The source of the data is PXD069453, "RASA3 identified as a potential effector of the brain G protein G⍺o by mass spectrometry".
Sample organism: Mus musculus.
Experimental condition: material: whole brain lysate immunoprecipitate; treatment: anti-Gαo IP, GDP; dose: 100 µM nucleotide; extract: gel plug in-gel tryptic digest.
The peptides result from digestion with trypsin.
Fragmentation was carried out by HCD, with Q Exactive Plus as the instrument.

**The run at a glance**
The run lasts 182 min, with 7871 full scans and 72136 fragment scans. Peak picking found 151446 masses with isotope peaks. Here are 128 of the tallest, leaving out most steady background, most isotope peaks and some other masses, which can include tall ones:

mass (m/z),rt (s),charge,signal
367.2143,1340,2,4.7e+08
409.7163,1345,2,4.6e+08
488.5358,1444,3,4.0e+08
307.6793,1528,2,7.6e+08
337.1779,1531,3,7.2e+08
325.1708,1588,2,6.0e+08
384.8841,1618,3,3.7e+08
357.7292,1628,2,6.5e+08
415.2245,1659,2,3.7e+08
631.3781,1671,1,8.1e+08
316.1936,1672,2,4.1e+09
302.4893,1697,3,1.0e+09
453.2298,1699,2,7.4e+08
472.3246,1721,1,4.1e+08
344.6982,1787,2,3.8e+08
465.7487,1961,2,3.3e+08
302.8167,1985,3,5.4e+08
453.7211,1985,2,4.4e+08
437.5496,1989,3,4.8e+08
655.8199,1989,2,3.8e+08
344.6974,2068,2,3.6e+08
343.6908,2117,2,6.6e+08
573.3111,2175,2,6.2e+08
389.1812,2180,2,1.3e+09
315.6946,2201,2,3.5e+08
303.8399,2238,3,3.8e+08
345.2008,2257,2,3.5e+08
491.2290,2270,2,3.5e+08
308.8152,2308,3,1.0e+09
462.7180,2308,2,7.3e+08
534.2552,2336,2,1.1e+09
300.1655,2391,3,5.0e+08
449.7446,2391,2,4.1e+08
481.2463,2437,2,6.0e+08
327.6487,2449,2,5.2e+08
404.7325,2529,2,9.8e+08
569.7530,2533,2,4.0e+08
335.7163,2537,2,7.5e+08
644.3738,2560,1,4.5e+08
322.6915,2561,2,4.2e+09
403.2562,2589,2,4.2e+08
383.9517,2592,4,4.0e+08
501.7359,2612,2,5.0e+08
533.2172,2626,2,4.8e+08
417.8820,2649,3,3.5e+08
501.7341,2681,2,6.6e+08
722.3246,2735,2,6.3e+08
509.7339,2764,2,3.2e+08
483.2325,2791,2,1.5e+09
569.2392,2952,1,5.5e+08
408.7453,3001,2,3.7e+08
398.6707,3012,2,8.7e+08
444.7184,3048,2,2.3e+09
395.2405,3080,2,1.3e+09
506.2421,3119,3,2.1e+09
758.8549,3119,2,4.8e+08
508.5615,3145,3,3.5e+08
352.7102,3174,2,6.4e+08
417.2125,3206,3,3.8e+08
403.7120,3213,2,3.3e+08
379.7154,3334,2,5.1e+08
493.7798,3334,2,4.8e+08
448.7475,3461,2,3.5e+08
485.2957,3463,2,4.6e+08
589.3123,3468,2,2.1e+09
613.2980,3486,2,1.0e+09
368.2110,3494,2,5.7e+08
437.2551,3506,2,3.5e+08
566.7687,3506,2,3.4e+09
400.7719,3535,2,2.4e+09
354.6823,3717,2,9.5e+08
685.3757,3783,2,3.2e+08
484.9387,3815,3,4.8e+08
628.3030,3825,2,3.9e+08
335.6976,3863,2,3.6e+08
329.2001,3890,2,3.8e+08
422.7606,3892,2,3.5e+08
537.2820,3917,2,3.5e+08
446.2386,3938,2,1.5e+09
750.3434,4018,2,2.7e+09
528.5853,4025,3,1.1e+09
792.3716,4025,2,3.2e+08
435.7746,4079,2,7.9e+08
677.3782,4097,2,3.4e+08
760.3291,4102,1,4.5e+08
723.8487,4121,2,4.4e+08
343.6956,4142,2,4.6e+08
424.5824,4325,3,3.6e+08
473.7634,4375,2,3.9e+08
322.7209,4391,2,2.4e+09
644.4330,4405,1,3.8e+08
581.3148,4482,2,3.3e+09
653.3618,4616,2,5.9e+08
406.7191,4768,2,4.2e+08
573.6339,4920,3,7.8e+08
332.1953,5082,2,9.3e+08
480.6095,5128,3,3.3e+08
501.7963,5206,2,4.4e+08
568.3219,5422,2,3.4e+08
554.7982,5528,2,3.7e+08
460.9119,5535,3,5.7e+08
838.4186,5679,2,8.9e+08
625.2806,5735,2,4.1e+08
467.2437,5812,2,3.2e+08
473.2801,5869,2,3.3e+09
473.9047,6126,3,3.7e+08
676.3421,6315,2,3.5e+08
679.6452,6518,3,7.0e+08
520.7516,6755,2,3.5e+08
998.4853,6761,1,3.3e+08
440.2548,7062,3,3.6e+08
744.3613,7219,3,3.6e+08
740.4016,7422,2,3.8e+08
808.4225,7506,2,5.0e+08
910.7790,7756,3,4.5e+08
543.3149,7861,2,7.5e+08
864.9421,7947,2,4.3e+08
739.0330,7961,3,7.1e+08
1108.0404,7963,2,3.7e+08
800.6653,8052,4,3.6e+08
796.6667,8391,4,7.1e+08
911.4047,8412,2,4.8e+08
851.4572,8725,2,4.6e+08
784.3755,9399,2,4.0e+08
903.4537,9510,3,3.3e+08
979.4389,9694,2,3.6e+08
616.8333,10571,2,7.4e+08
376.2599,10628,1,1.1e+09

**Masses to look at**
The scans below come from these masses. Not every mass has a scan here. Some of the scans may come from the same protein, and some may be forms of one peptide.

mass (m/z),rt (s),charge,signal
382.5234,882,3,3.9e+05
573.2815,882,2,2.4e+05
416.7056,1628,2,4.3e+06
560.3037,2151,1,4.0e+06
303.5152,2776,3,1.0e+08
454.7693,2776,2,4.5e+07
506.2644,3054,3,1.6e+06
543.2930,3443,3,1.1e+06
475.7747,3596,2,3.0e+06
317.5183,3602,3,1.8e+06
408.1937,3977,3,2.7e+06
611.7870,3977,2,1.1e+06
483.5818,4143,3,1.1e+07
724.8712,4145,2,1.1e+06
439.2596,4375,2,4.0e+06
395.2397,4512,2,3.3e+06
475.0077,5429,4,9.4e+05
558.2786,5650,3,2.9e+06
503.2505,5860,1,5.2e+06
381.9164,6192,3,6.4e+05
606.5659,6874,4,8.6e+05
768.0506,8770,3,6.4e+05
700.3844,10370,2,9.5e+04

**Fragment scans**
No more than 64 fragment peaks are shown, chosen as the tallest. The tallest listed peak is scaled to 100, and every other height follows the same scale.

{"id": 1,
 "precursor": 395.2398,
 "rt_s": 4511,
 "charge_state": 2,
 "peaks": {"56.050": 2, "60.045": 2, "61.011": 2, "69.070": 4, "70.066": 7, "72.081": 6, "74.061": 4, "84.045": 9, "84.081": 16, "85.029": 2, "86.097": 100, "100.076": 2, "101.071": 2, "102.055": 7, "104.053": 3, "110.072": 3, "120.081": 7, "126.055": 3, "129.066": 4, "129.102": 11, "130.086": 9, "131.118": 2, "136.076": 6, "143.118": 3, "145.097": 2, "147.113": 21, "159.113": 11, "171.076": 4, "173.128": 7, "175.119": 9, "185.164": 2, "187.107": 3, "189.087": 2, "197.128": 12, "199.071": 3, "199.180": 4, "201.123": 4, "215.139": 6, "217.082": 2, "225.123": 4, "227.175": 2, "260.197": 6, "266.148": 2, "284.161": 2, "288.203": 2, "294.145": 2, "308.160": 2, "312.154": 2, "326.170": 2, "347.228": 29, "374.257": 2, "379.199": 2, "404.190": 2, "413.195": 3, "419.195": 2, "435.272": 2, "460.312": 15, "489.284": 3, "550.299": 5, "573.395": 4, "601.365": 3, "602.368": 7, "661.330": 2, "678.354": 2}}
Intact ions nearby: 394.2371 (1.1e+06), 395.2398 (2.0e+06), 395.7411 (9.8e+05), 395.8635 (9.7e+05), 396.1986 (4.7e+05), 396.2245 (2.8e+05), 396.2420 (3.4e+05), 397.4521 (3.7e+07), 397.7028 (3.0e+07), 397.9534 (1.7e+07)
Labelled peaks:
* 60.05 = immonium S
* 84.05 = immonium E-H2O
* 84.08 = immonium K-NH3
* 86.10 = immonium L/I
* 102.06 = a1
* 129.10 = y1-H2O
* 130.09 = y1-NH3
* 147.11 = y1
* 173.13 = SI-CO internal
* 189.09 = a2
* 199.07 = b2-H2O
* 199.18 = II-CO internal
* 201.12 = SI internal
* 217.08 = b2
* 227.18 = II internal
* 260.20 = y2
* 312.15 = b3-H2O
* 347.23 = y3
* 460.31 = y4
* 573.40 = y5
Candidate sequences:
  ESIISLK 0.85

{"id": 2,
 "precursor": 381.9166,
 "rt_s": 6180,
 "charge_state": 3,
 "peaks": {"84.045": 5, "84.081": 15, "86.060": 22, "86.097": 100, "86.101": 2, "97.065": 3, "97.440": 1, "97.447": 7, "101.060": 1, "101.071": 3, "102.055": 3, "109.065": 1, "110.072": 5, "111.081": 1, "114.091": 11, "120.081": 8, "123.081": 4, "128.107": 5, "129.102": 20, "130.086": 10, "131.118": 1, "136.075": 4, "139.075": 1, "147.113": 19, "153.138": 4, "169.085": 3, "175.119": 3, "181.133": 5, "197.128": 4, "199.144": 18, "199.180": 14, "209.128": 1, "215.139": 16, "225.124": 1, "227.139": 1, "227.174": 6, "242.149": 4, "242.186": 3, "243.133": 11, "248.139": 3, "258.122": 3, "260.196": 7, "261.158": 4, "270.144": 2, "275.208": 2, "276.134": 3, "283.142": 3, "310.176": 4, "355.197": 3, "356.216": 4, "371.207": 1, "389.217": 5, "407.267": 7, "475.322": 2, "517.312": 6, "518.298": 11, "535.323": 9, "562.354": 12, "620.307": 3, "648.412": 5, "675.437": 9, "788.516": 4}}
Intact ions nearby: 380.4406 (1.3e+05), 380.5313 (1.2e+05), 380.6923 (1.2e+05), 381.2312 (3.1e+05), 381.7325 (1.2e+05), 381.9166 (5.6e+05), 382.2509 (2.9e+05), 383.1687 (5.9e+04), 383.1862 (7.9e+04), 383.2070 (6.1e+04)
Labelled peaks:
* 84.05 = immonium E-H2O
* 84.08 = immonium K-NH3
* 86.10 = immonium L/I
* 102.06 = immonium E
* 129.10 = y1-H2O
* 130.09 = y1-NH3
* 147.11 = y1
* 199.18 = a2
* 227.17 = b2
* 275.21 = y2
* 356.22 = b3
* 475.32 = y4
* 562.35 = y5
* 675.44 = y6
* 788.52 = y7
Candidate sequences:
  ILEIISSLKK 0.99

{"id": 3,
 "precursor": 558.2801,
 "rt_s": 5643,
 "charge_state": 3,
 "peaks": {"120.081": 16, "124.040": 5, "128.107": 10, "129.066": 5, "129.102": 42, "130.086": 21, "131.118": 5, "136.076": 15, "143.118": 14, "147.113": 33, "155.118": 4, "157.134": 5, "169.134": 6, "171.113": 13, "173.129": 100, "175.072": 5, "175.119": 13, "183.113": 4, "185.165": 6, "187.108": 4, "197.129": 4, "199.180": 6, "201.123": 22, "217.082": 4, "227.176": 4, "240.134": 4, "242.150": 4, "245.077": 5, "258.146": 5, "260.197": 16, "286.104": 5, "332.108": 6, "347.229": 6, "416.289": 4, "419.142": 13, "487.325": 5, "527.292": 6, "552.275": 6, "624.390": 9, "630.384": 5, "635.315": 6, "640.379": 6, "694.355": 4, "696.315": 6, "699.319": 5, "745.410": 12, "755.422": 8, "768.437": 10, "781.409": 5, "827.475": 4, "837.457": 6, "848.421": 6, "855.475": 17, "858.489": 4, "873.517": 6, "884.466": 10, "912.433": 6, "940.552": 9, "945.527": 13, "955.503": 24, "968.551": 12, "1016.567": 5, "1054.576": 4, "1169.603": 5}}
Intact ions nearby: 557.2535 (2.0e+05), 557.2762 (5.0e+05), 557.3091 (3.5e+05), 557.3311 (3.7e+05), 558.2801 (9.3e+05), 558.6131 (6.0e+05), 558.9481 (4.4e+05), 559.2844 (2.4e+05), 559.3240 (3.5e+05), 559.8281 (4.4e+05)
Labelled peaks:
* 129.10 = y1-H2O
* 130.09 = y1-NH3
* 143.12 = VA-CO internal
* 147.11 = y1
* 171.11 = VA internal
* 173.13 = a2
* 175.07 = SS internal
* 183.11 = b2-H2O
* 187.11 = VS internal
* 199.18 = IL-CO internal
* 201.12 = b2
* 217.08 = SE internal
* 227.18 = IL internal
* 245.08 = ED internal
* 260.20 = y2
* 332.11 = SED internal
* 419.14 = SSED internal
* 487.33 = y4
* 552.28 = parent-H2O+++
* 755.42 = y6
* 884.47 = y7
* 955.50 = y8
* 1054.58 = y9
* 1169.60 = y10
Candidate sequences:
  TVSSEDVAEMHNILK 0.99

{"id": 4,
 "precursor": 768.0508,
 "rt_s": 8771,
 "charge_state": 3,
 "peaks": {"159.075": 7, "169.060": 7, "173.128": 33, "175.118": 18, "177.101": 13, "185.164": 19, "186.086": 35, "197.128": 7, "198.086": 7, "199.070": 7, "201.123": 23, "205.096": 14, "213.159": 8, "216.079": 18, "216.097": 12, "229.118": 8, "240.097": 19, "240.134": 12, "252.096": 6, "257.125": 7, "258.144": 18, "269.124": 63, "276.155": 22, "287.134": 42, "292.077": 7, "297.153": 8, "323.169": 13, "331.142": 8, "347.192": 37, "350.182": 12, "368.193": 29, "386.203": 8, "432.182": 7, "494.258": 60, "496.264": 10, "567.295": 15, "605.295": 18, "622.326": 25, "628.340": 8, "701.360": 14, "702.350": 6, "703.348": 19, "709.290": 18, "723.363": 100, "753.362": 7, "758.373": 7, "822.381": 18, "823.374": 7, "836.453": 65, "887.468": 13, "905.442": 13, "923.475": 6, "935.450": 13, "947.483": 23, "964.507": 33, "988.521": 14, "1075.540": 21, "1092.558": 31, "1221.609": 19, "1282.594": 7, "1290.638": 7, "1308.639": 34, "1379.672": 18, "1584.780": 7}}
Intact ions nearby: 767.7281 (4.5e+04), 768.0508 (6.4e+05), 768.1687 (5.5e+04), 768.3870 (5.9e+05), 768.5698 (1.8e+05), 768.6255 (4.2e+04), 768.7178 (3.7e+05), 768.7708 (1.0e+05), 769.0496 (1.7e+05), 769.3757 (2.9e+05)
Labelled peaks:
* 159.08 = AS internal
* 169.06 = b2-NH3
* 173.13 = TV-CO internal
* 177.10 = GF-CO internal
* 186.09 = b2
* 198.09 = NT-H2O internal
* 201.12 = TV internal
* 205.10 = GF internal
* 216.10 = NT internal
* 257.13 = QQ internal
* 258.14 = y2-H2O
* 269.12 = b3-H2O
* 276.16 = y2
* 287.13 = b3
* 347.19 = y3
* 368.19 = b4-H2O
* 386.20 = b4
* 494.26 = y4
* 605.30 = y5-NH3
* 622.33 = y5
* 701.36 = b7-H2O
* 702.35 = b7-NH3
* 723.36 = y6
* 758.37 = b8-H2O
* 836.45 = y7
* 905.44 = b9-H2O
* 947.48 = y8-NH3
* 964.51 = y8
* 1075.54 = y9-NH3
* 1092.56 = y9
* 1221.61 = y10
* 1290.64 = y11-H2O
* 1308.64 = y11
* 1379.67 = y12
Candidate sequences:
  ANTVYGLGFASEQQLTQFAEK 0.99

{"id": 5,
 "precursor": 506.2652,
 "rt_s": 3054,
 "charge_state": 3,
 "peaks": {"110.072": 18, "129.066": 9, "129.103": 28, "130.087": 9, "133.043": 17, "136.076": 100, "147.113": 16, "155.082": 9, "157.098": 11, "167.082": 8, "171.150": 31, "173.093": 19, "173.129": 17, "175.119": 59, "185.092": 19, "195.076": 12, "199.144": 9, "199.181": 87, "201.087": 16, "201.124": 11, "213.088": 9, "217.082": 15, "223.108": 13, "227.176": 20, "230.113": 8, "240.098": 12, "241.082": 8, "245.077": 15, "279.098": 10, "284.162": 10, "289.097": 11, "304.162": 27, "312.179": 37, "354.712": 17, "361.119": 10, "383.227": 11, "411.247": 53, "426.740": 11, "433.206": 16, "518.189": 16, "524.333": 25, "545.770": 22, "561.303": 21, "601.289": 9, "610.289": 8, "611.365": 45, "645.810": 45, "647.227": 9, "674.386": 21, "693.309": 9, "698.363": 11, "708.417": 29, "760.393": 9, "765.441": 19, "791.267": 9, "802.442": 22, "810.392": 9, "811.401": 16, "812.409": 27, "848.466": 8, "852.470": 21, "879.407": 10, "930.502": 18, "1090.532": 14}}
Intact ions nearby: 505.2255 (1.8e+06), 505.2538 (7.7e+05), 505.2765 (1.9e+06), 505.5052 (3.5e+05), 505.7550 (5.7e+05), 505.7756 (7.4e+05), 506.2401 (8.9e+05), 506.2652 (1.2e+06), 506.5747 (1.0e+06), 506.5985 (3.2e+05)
Labelled peaks:
* 133.04 = immonium C(cam)
* 175.12 = y1
* 199.18 = a2
* 227.18 = b2
* 304.16 = y2
* 361.12 = AEC(cam) internal
* 433.21 = y3
* 545.77 = y8++
* 561.30 = y4
* 601.29 = y9-H2O++
* 610.29 = y9++
* 645.81 = y10++
* 674.39 = y5
* 802.44 = y6
* 930.50 = y7
* 1090.53 = y8
Candidate sequences:
  LIAEC(cam)QQLKEER 0.99

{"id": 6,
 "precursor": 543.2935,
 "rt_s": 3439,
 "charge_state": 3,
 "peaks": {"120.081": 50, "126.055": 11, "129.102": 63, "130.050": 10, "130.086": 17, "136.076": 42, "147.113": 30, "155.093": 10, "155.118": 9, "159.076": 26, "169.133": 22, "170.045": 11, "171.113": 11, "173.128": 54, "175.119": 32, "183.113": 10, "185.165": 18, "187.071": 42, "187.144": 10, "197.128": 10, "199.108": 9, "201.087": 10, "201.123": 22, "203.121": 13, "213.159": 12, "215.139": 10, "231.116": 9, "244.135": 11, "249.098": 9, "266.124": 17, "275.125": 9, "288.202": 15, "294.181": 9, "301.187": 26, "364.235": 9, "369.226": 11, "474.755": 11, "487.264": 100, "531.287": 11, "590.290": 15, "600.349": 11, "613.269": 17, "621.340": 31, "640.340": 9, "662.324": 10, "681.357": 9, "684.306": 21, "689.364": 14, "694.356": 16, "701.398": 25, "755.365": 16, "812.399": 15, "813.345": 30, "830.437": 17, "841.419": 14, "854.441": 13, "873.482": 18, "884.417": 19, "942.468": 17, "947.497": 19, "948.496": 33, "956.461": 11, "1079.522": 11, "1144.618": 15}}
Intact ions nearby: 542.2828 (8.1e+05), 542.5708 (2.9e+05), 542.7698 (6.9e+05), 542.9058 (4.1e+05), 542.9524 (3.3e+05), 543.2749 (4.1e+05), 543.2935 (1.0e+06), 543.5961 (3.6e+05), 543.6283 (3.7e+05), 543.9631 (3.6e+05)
Labelled peaks:
* 175.12 = y1
* 199.11 = b2-NH3
* 244.14 = y4++
* 487.26 = y4
* 600.35 = y5
* 681.36 = b7-H2O
* 701.40 = y6
* 830.44 = y7
Candidate sequences:
  SKTPTPSVETLPQSR 0.90

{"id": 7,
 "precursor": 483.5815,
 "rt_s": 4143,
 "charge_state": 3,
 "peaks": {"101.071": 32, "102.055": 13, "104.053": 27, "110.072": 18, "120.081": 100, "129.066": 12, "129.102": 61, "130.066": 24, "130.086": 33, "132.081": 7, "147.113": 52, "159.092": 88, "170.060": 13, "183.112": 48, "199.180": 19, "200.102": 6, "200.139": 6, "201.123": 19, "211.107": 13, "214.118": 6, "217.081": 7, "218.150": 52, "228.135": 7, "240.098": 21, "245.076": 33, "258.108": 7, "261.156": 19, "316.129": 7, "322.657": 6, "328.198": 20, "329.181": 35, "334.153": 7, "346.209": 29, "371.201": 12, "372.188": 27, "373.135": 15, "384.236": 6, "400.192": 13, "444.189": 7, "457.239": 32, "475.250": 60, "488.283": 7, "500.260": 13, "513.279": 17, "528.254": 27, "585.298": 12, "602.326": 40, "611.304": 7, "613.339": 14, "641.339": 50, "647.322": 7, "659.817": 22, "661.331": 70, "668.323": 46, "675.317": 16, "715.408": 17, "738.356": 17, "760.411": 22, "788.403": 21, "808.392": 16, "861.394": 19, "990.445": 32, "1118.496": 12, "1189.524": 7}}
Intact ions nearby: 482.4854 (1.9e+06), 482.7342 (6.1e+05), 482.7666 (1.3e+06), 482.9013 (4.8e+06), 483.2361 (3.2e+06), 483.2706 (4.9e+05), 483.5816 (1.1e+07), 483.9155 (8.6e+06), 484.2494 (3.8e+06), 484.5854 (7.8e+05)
Labelled peaks:
* 101.07 = immonium Q
* 102.06 = immonium E
* 120.08 = immonium F
* 129.10 = y1-H2O
* 130.09 = y1-NH3
* 147.11 = y1
* 159.09 = immonium W
* 200.10 = QA internal
* 200.14 = a2
* 201.12 = y2-NH3
* 211.11 = b2-NH3
* 218.15 = y2
* 228.14 = b2
* 240.10 = EQ-H2O internal
* 258.11 = EQ internal
* 316.13 = WE internal
* 322.66 = y5-NH3++
* 328.20 = y3-H2O
* 329.18 = y3-NH3
* 334.15 = FW internal
* 346.21 = y3
* 384.24 = b3
* 400.19 = NRE internal
* 444.19 = WEQ internal
* 457.24 = y4-H2O
* 475.25 = y4
* 513.28 = b4
* 528.25 = NREQ internal
* 611.30 = y9++
* 613.34 = a5
* 641.34 = b5
* 659.82 = y10-NH3++
* 661.33 = y5
* 668.32 = y10++
* 760.41 = a6
* 788.40 = b6
* 808.39 = y6
Candidate sequences:
  INREQFWEQAK 0.99

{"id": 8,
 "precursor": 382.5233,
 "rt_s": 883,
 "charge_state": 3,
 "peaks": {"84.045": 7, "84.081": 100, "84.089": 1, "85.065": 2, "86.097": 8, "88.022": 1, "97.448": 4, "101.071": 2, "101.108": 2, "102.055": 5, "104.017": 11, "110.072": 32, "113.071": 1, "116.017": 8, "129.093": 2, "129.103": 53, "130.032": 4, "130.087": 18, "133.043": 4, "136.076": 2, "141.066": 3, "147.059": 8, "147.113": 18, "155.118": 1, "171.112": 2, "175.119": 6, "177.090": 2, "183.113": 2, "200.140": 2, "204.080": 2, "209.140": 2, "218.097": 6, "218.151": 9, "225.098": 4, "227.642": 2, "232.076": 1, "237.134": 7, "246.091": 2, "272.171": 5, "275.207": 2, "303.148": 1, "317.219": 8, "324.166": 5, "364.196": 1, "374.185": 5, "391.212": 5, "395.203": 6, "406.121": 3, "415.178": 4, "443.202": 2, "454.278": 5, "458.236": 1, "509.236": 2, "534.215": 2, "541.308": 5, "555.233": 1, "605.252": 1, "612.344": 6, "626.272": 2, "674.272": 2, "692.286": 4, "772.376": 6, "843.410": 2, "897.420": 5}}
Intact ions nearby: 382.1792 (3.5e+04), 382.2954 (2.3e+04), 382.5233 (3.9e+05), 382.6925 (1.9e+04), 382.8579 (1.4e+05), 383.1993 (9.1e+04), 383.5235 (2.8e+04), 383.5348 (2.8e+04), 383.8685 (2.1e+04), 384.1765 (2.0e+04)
Labelled peaks:
* 84.08 = immonium K-NH3
* 101.11 = a1
* 110.07 = immonium H
* 129.10 = y1-H2O
* 130.09 = y1-NH3
* 133.04 = immonium C(cam)
* 147.11 = y1
* 200.14 = y2-H2O
* 218.15 = y2
* 227.64 = y4++
* 303.15 = b2
* 317.22 = y3
* 324.17 = SHV internal
* 374.19 = b3
* 395.20 = ASHV internal
* 406.12 = C(pam)AC(cam) internal
* 415.18 = b7++
* 454.28 = y4
* 509.24 = y9++
* 534.22 = b4
* 541.31 = y5
* 605.25 = b5
* 612.34 = y6
* 674.27 = b6-H2O
* 692.29 = b6
* 772.38 = y7
* 843.41 = y8
Candidate sequences:
  KC(pam)AC(cam)ASHVAK 0.90

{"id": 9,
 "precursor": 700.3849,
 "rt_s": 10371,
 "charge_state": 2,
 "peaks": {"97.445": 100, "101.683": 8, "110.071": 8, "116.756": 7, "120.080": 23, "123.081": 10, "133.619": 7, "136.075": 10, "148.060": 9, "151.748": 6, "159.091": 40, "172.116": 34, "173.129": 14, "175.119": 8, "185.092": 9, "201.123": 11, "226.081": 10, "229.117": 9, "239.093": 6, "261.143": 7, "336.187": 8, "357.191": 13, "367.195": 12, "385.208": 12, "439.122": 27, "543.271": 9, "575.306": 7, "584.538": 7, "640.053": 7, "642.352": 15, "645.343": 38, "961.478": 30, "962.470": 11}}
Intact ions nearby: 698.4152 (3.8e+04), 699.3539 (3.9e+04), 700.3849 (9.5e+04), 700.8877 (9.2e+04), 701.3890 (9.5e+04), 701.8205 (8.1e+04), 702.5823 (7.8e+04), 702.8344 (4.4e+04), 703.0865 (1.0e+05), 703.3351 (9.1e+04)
Labelled peaks:
* 148.06 = y1
* 159.09 = immonium W
* 261.14 = y2
* 357.19 = b3
* 385.21 = PSLS internal
* 543.27 = b4
* 645.34 = y6
Candidate sequences:
  GLWWLVPSLSLE 0.90

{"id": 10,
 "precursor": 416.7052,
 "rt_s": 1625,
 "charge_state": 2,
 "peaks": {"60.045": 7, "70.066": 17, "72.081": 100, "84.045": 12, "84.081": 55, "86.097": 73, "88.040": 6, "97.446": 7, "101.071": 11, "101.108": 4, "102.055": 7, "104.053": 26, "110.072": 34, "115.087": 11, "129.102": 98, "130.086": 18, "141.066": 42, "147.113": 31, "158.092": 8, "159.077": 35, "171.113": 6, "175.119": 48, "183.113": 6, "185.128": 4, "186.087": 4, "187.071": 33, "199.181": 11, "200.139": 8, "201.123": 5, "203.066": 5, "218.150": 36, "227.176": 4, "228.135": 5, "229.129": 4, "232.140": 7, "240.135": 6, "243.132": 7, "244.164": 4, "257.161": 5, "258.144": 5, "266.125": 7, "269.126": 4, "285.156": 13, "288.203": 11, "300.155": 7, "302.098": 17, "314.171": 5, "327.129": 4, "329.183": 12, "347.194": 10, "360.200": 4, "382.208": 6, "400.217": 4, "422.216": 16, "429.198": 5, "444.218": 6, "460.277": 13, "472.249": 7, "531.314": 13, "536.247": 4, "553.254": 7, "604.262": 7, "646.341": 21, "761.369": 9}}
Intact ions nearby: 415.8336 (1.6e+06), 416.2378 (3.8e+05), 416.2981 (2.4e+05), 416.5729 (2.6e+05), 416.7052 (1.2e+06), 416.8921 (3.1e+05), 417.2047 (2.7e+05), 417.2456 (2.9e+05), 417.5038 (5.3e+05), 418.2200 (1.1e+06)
Labelled peaks:
* 84.05 = immonium E-H2O
* 84.08 = immonium K-NH3
* 86.10 = immonium L/I
* 88.04 = immonium D
* 101.11 = immonium K
* 102.06 = immonium E
* 129.10 = y1-H2O
* 130.09 = y1-NH3
* 147.11 = y1
* 159.08 = a2
* 187.07 = b2
* 200.14 = y2-H2O
* 201.12 = y2-NH3
* 218.15 = y2
* 300.16 = DAL internal
* 302.10 = b3
* 314.17 = ALE internal
* 329.18 = y3-H2O
* 347.19 = y3
* 429.20 = DALE internal
* 460.28 = y4
* 531.31 = y5
* 646.34 = y6
* 761.37 = y7
Candidate sequences:
  ADDALEAK 0.99

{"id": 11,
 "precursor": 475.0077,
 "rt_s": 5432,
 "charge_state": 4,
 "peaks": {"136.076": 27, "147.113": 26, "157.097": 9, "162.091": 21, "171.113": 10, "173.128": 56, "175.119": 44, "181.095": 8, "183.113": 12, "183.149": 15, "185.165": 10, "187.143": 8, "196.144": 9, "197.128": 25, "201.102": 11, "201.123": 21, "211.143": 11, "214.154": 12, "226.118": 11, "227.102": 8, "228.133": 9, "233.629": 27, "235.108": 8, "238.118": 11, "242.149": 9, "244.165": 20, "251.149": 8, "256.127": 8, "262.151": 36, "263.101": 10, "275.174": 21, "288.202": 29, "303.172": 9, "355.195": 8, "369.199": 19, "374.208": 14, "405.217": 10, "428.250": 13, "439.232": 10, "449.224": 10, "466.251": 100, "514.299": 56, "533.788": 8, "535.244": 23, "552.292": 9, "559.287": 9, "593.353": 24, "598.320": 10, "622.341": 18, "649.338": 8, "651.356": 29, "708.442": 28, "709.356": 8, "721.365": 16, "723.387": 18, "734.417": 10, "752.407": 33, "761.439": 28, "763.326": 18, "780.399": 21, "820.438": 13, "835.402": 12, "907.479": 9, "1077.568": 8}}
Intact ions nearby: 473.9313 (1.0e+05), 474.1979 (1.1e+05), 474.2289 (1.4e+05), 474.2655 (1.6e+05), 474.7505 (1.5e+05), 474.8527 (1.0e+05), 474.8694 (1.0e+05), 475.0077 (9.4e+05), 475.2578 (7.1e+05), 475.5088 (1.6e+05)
Labelled peaks:
* 175.12 = y1
* 233.63 = y4++
* 238.12 = PTG-H2O internal
* 256.13 = PTG internal
* 355.20 = PTGV internal
* 369.20 = y3
* 405.22 = b4
* 439.23 = b8++
* 449.22 = y4-NH3
* 466.25 = y4
* 552.29 = b5
* 622.34 = y6
* 651.36 = b6
* 723.39 = y7
* 752.41 = a7
* 780.40 = b7
* 820.44 = y8
* 907.48 = y9
* 1077.57 = b10
Candidate sequences:
  APVHFVEPLSPTGVPGHR 0.99

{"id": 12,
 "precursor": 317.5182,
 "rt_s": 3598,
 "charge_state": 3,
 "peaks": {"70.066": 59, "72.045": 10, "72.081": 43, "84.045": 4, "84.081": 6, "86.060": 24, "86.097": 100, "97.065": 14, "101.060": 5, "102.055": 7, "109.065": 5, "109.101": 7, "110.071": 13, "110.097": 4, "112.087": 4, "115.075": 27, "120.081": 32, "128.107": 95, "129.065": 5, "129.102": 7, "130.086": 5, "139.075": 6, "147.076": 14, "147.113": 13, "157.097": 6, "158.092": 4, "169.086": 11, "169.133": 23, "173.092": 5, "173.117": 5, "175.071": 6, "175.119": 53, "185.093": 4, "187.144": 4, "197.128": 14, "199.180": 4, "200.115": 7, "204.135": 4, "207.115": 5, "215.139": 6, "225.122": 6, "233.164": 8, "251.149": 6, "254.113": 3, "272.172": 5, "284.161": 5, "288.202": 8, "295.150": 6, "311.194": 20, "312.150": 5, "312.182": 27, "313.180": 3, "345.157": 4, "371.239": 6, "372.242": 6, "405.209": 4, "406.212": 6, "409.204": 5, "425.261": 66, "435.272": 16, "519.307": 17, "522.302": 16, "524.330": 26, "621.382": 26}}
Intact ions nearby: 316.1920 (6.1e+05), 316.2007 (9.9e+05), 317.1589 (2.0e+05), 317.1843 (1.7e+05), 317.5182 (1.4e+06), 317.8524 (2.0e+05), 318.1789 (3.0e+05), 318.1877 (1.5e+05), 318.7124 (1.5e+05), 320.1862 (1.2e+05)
Labelled peaks:
* 70.07 = immonium P
* 72.08 = immonium V
* 86.10 = immonium L/I
* 110.07 = immonium H
* 112.09 = immonium R-NH3
* 128.11 = a1
* 147.08 = SS-CO internal
* 157.10 = SP-CO internal
* 158.09 = y1-NH3
* 169.13 = PV-CO internal
* 175.07 = SS internal
* 175.12 = y1
* 185.09 = SP internal
* 197.13 = PV internal
* 215.14 = a2
* 225.12 = b2-H2O
* 251.15 = LH internal
* 284.16 = SPV internal
* 295.15 = y2-NH3
* 311.19 = y5++
* 409.20 = b4-H2O
* 425.26 = y3
* 524.33 = y4
* 621.38 = y5
Candidate sequences:
  (ac)-LSSPVLHR 0.85

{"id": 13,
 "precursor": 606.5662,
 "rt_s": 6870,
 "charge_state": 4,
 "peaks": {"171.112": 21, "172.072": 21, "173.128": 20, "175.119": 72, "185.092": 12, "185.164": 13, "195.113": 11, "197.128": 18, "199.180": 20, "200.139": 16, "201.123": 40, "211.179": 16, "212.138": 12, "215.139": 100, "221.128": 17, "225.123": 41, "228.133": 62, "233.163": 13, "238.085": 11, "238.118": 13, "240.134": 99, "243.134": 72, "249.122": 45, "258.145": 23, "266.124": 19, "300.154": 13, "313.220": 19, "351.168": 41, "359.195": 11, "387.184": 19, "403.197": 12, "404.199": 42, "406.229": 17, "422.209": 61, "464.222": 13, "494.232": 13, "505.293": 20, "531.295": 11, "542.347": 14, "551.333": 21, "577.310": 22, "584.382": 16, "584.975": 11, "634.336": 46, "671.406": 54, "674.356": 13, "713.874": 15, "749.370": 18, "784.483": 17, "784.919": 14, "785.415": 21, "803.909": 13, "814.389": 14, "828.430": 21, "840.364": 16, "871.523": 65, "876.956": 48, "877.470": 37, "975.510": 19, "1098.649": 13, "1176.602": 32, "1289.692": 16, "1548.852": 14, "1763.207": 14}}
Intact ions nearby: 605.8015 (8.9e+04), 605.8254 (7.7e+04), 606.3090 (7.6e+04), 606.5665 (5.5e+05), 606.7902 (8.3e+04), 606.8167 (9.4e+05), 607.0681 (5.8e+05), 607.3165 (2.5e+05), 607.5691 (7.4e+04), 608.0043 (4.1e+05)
Labelled peaks:
* 200.14 = y2-H2O
* 201.12 = y2-NH3
* 240.13 = b3-H2O
* 258.15 = b3
* 300.15 = ELG internal
* 387.18 = b4
* 406.23 = y4
* 464.22 = PSAAH internal
* 505.29 = y5
* 577.31 = PSAAHL internal
* 584.98 = y17+++
* 634.34 = y6
* 713.87 = y13++
* 784.92 = y15++
* 785.42 = y15++ M+1
* 828.43 = y16++
* 876.96 = y17++
* 1176.60 = y11
* 1289.69 = y12
Candidate sequences:
  GSLELGNPSAAHLGDELKEVSTAK 0.90

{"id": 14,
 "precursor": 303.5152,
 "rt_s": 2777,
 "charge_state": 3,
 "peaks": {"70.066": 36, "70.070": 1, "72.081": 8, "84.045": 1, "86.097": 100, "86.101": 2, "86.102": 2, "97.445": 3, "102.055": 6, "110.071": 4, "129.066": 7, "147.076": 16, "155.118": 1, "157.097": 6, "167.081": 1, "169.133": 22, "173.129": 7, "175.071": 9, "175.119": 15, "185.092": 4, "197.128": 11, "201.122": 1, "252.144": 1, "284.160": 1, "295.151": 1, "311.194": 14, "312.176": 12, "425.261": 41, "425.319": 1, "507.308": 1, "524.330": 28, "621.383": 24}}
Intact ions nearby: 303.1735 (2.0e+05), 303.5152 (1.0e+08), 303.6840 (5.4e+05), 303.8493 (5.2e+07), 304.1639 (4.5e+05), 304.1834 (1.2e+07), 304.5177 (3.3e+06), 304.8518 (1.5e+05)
Compared with scan 12, the neutral mass is about 42.01 Da lighter. Shared peaks include scan 12's y1, y3, y4, y5 and y5++.
Labelled peaks:
* 70.07 = immonium P
* 72.08 = immonium V
* 86.10 = immonium L/I
* 110.07 = immonium H
* 147.08 = SS-CO internal
* 157.10 = SP-CO internal
* 167.08 = SP-H2O internal
* 169.13 = PV-CO internal
* 173.13 = a2
* 175.07 = SS internal
* 175.12 = y1
* 185.09 = SP internal
* 197.13 = PV internal
* 201.12 = b2
* 284.16 = SPV internal
* 295.15 = y2-NH3
* 311.19 = y5++
* 312.18 = y2
* 425.26 = y3
* 507.31 = y4-NH3
* 524.33 = y4
* 621.38 = y5
Candidate sequences:
  LSSPVLHR 0.99

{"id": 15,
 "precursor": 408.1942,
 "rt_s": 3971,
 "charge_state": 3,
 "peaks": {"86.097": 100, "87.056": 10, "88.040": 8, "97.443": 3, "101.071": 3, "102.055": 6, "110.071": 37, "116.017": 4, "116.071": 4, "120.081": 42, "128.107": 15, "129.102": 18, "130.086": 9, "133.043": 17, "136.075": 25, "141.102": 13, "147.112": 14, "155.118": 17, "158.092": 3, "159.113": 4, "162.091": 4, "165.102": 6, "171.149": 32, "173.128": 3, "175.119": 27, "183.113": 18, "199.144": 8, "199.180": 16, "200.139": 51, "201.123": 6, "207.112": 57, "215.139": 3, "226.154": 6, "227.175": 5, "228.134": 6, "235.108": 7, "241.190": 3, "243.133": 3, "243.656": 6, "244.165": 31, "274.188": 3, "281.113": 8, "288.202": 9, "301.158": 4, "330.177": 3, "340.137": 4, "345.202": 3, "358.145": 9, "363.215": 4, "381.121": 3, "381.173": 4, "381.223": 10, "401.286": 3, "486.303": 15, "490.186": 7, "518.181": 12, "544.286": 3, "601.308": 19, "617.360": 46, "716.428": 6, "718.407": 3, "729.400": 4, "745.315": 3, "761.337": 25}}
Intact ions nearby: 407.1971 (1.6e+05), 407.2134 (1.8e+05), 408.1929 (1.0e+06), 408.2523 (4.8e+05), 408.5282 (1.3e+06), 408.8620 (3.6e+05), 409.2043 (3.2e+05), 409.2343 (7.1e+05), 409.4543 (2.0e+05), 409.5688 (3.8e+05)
Labelled peaks:
* 86.10 = immonium L/I
* 87.06 = a1
* 110.07 = immonium H
* 120.08 = immonium F
* 129.10 = y1-H2O
* 130.09 = y1-NH3
* 133.04 = immonium C(cam)
* 136.08 = immonium Y
* 147.11 = y1
* 173.13 = IS-CO internal
* 183.11 = IS-H2O internal
* 200.14 = a2
* 201.12 = IS internal
* 207.11 = SF-CO internal
* 226.15 = y2-H2O
* 228.13 = b2
* 235.11 = SF internal
* 244.17 = y2
* 301.16 = y5++
* 363.22 = y3-H2O
* 381.12 = C(cam)GY internal
* 381.17 = y6++
* 381.22 = y3
* 518.18 = C(cam)GYH internal
* 544.29 = y4
* 601.31 = y5
* 761.34 = y6
Candidate sequences:
  NISFC(cam)GYHPK 0.99

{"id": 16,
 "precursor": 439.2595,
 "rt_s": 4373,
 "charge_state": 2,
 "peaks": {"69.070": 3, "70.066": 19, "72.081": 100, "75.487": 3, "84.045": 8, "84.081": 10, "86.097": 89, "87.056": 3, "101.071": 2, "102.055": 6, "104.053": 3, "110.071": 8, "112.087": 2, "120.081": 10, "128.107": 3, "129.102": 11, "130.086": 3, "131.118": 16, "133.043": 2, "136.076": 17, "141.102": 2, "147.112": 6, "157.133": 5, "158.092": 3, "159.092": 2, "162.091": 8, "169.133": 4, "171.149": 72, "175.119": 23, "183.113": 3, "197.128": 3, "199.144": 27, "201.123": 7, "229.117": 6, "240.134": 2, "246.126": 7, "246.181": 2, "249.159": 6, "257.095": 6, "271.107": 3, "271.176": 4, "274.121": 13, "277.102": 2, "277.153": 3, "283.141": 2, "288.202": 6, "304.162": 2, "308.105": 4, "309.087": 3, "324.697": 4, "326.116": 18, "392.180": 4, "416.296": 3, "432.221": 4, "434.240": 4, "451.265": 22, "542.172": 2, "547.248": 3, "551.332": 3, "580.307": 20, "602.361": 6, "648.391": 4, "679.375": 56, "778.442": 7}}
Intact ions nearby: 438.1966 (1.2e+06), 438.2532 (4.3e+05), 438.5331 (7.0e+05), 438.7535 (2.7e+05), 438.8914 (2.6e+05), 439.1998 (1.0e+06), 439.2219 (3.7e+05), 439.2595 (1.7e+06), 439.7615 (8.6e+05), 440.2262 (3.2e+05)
Labelled peaks:
* 72.08 = immonium V
* 84.05 = immonium E-H2O
* 86.10 = immonium L/I
* 102.06 = immonium E
* 112.09 = immonium R-NH3
* 136.08 = immonium Y
* 158.09 = y1-NH3
* 171.15 = a2
* 175.12 = y1
* 199.14 = b2
* 201.12 = VE-CO internal
* 229.12 = VE internal
* 249.16 = YL-CO internal
* 271.18 = y2-NH3
* 277.15 = YL internal
* 288.20 = y2
* 392.18 = VEY internal
* 434.24 = y3-NH3
* 451.27 = y3
* 580.31 = y4
* 679.38 = y5
* 778.44 = y6
Candidate sequences:
  VVVEYLR 0.99

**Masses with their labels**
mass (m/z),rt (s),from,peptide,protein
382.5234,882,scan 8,KC(pam)AC(cam)ASHVAK,Dbn1
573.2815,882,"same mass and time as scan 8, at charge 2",KC(pam)AC(cam)ASHVAK,Dbn1
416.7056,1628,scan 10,ADDALEAK,Mapk8ip1
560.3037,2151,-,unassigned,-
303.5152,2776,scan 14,LSSPVLHR,Dbn1
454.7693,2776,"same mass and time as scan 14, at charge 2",LSSPVLHR,Dbn1
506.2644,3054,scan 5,LIAEC(cam)QQLKEER,Sik3
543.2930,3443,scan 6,SKTPTPSVETLPQSR,Camsap1
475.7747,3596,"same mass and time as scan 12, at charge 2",(ac)-LSSPVLHR,Dbn1
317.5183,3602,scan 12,(ac)-LSSPVLHR,Dbn1
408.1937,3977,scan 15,NISFC(cam)GYHPK,Mapk8ip1
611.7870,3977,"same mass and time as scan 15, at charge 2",NISFC(cam)GYHPK,Mapk8ip1
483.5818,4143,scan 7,INREQFWEQAK,Dbn1
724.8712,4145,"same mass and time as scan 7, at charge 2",INREQFWEQAK,Dbn1
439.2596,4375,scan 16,VVVEYLR,Exoc3
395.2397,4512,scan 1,ESIISLK,Exoc3
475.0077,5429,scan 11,APVHFVEPLSPTGVPGHR,Camsap1
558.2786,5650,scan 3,TVSSEDVAEMHNILK,Pip4k2b
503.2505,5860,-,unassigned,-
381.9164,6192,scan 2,ILEIISSLKK,Hexb
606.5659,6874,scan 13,GSLELGNPSAAHLGDELKEVSTAK,Svil
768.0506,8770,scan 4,ANTVYGLGFASEQQLTQFAEK,Homer3
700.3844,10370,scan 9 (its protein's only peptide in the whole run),GLWWLVPSLSLE,Opalin (rests on one peptide)

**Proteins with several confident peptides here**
- Scans 1 and 16: 2 peptides of Exocyst complex component 3 (Exoc3, Q6KAR6). These scans cover residues 512-518 and 612-618 of its 755 residues.
- Scans 6 and 11: 2 peptides of Calmodulin-regulated spectrin-associated protein 1 (Camsap1, A2AHC3). These scans cover residues 1060-1077 and 1109-1123 of its 1581 residues.
- Scans 7, 8, 12 and 14: 3 peptides of Drebrin (Dbn1, Q9QXS6). These scans cover residues 95-104, 140-147 and 175-185 of its 706 residues.
- Scans 10 and 15: 2 peptides of C-Jun-amino-terminal kinase-interacting protein 1 (Mapk8ip1, Q9WVI9). These scans cover residues 620-627 and 639-648 of its 707 residues.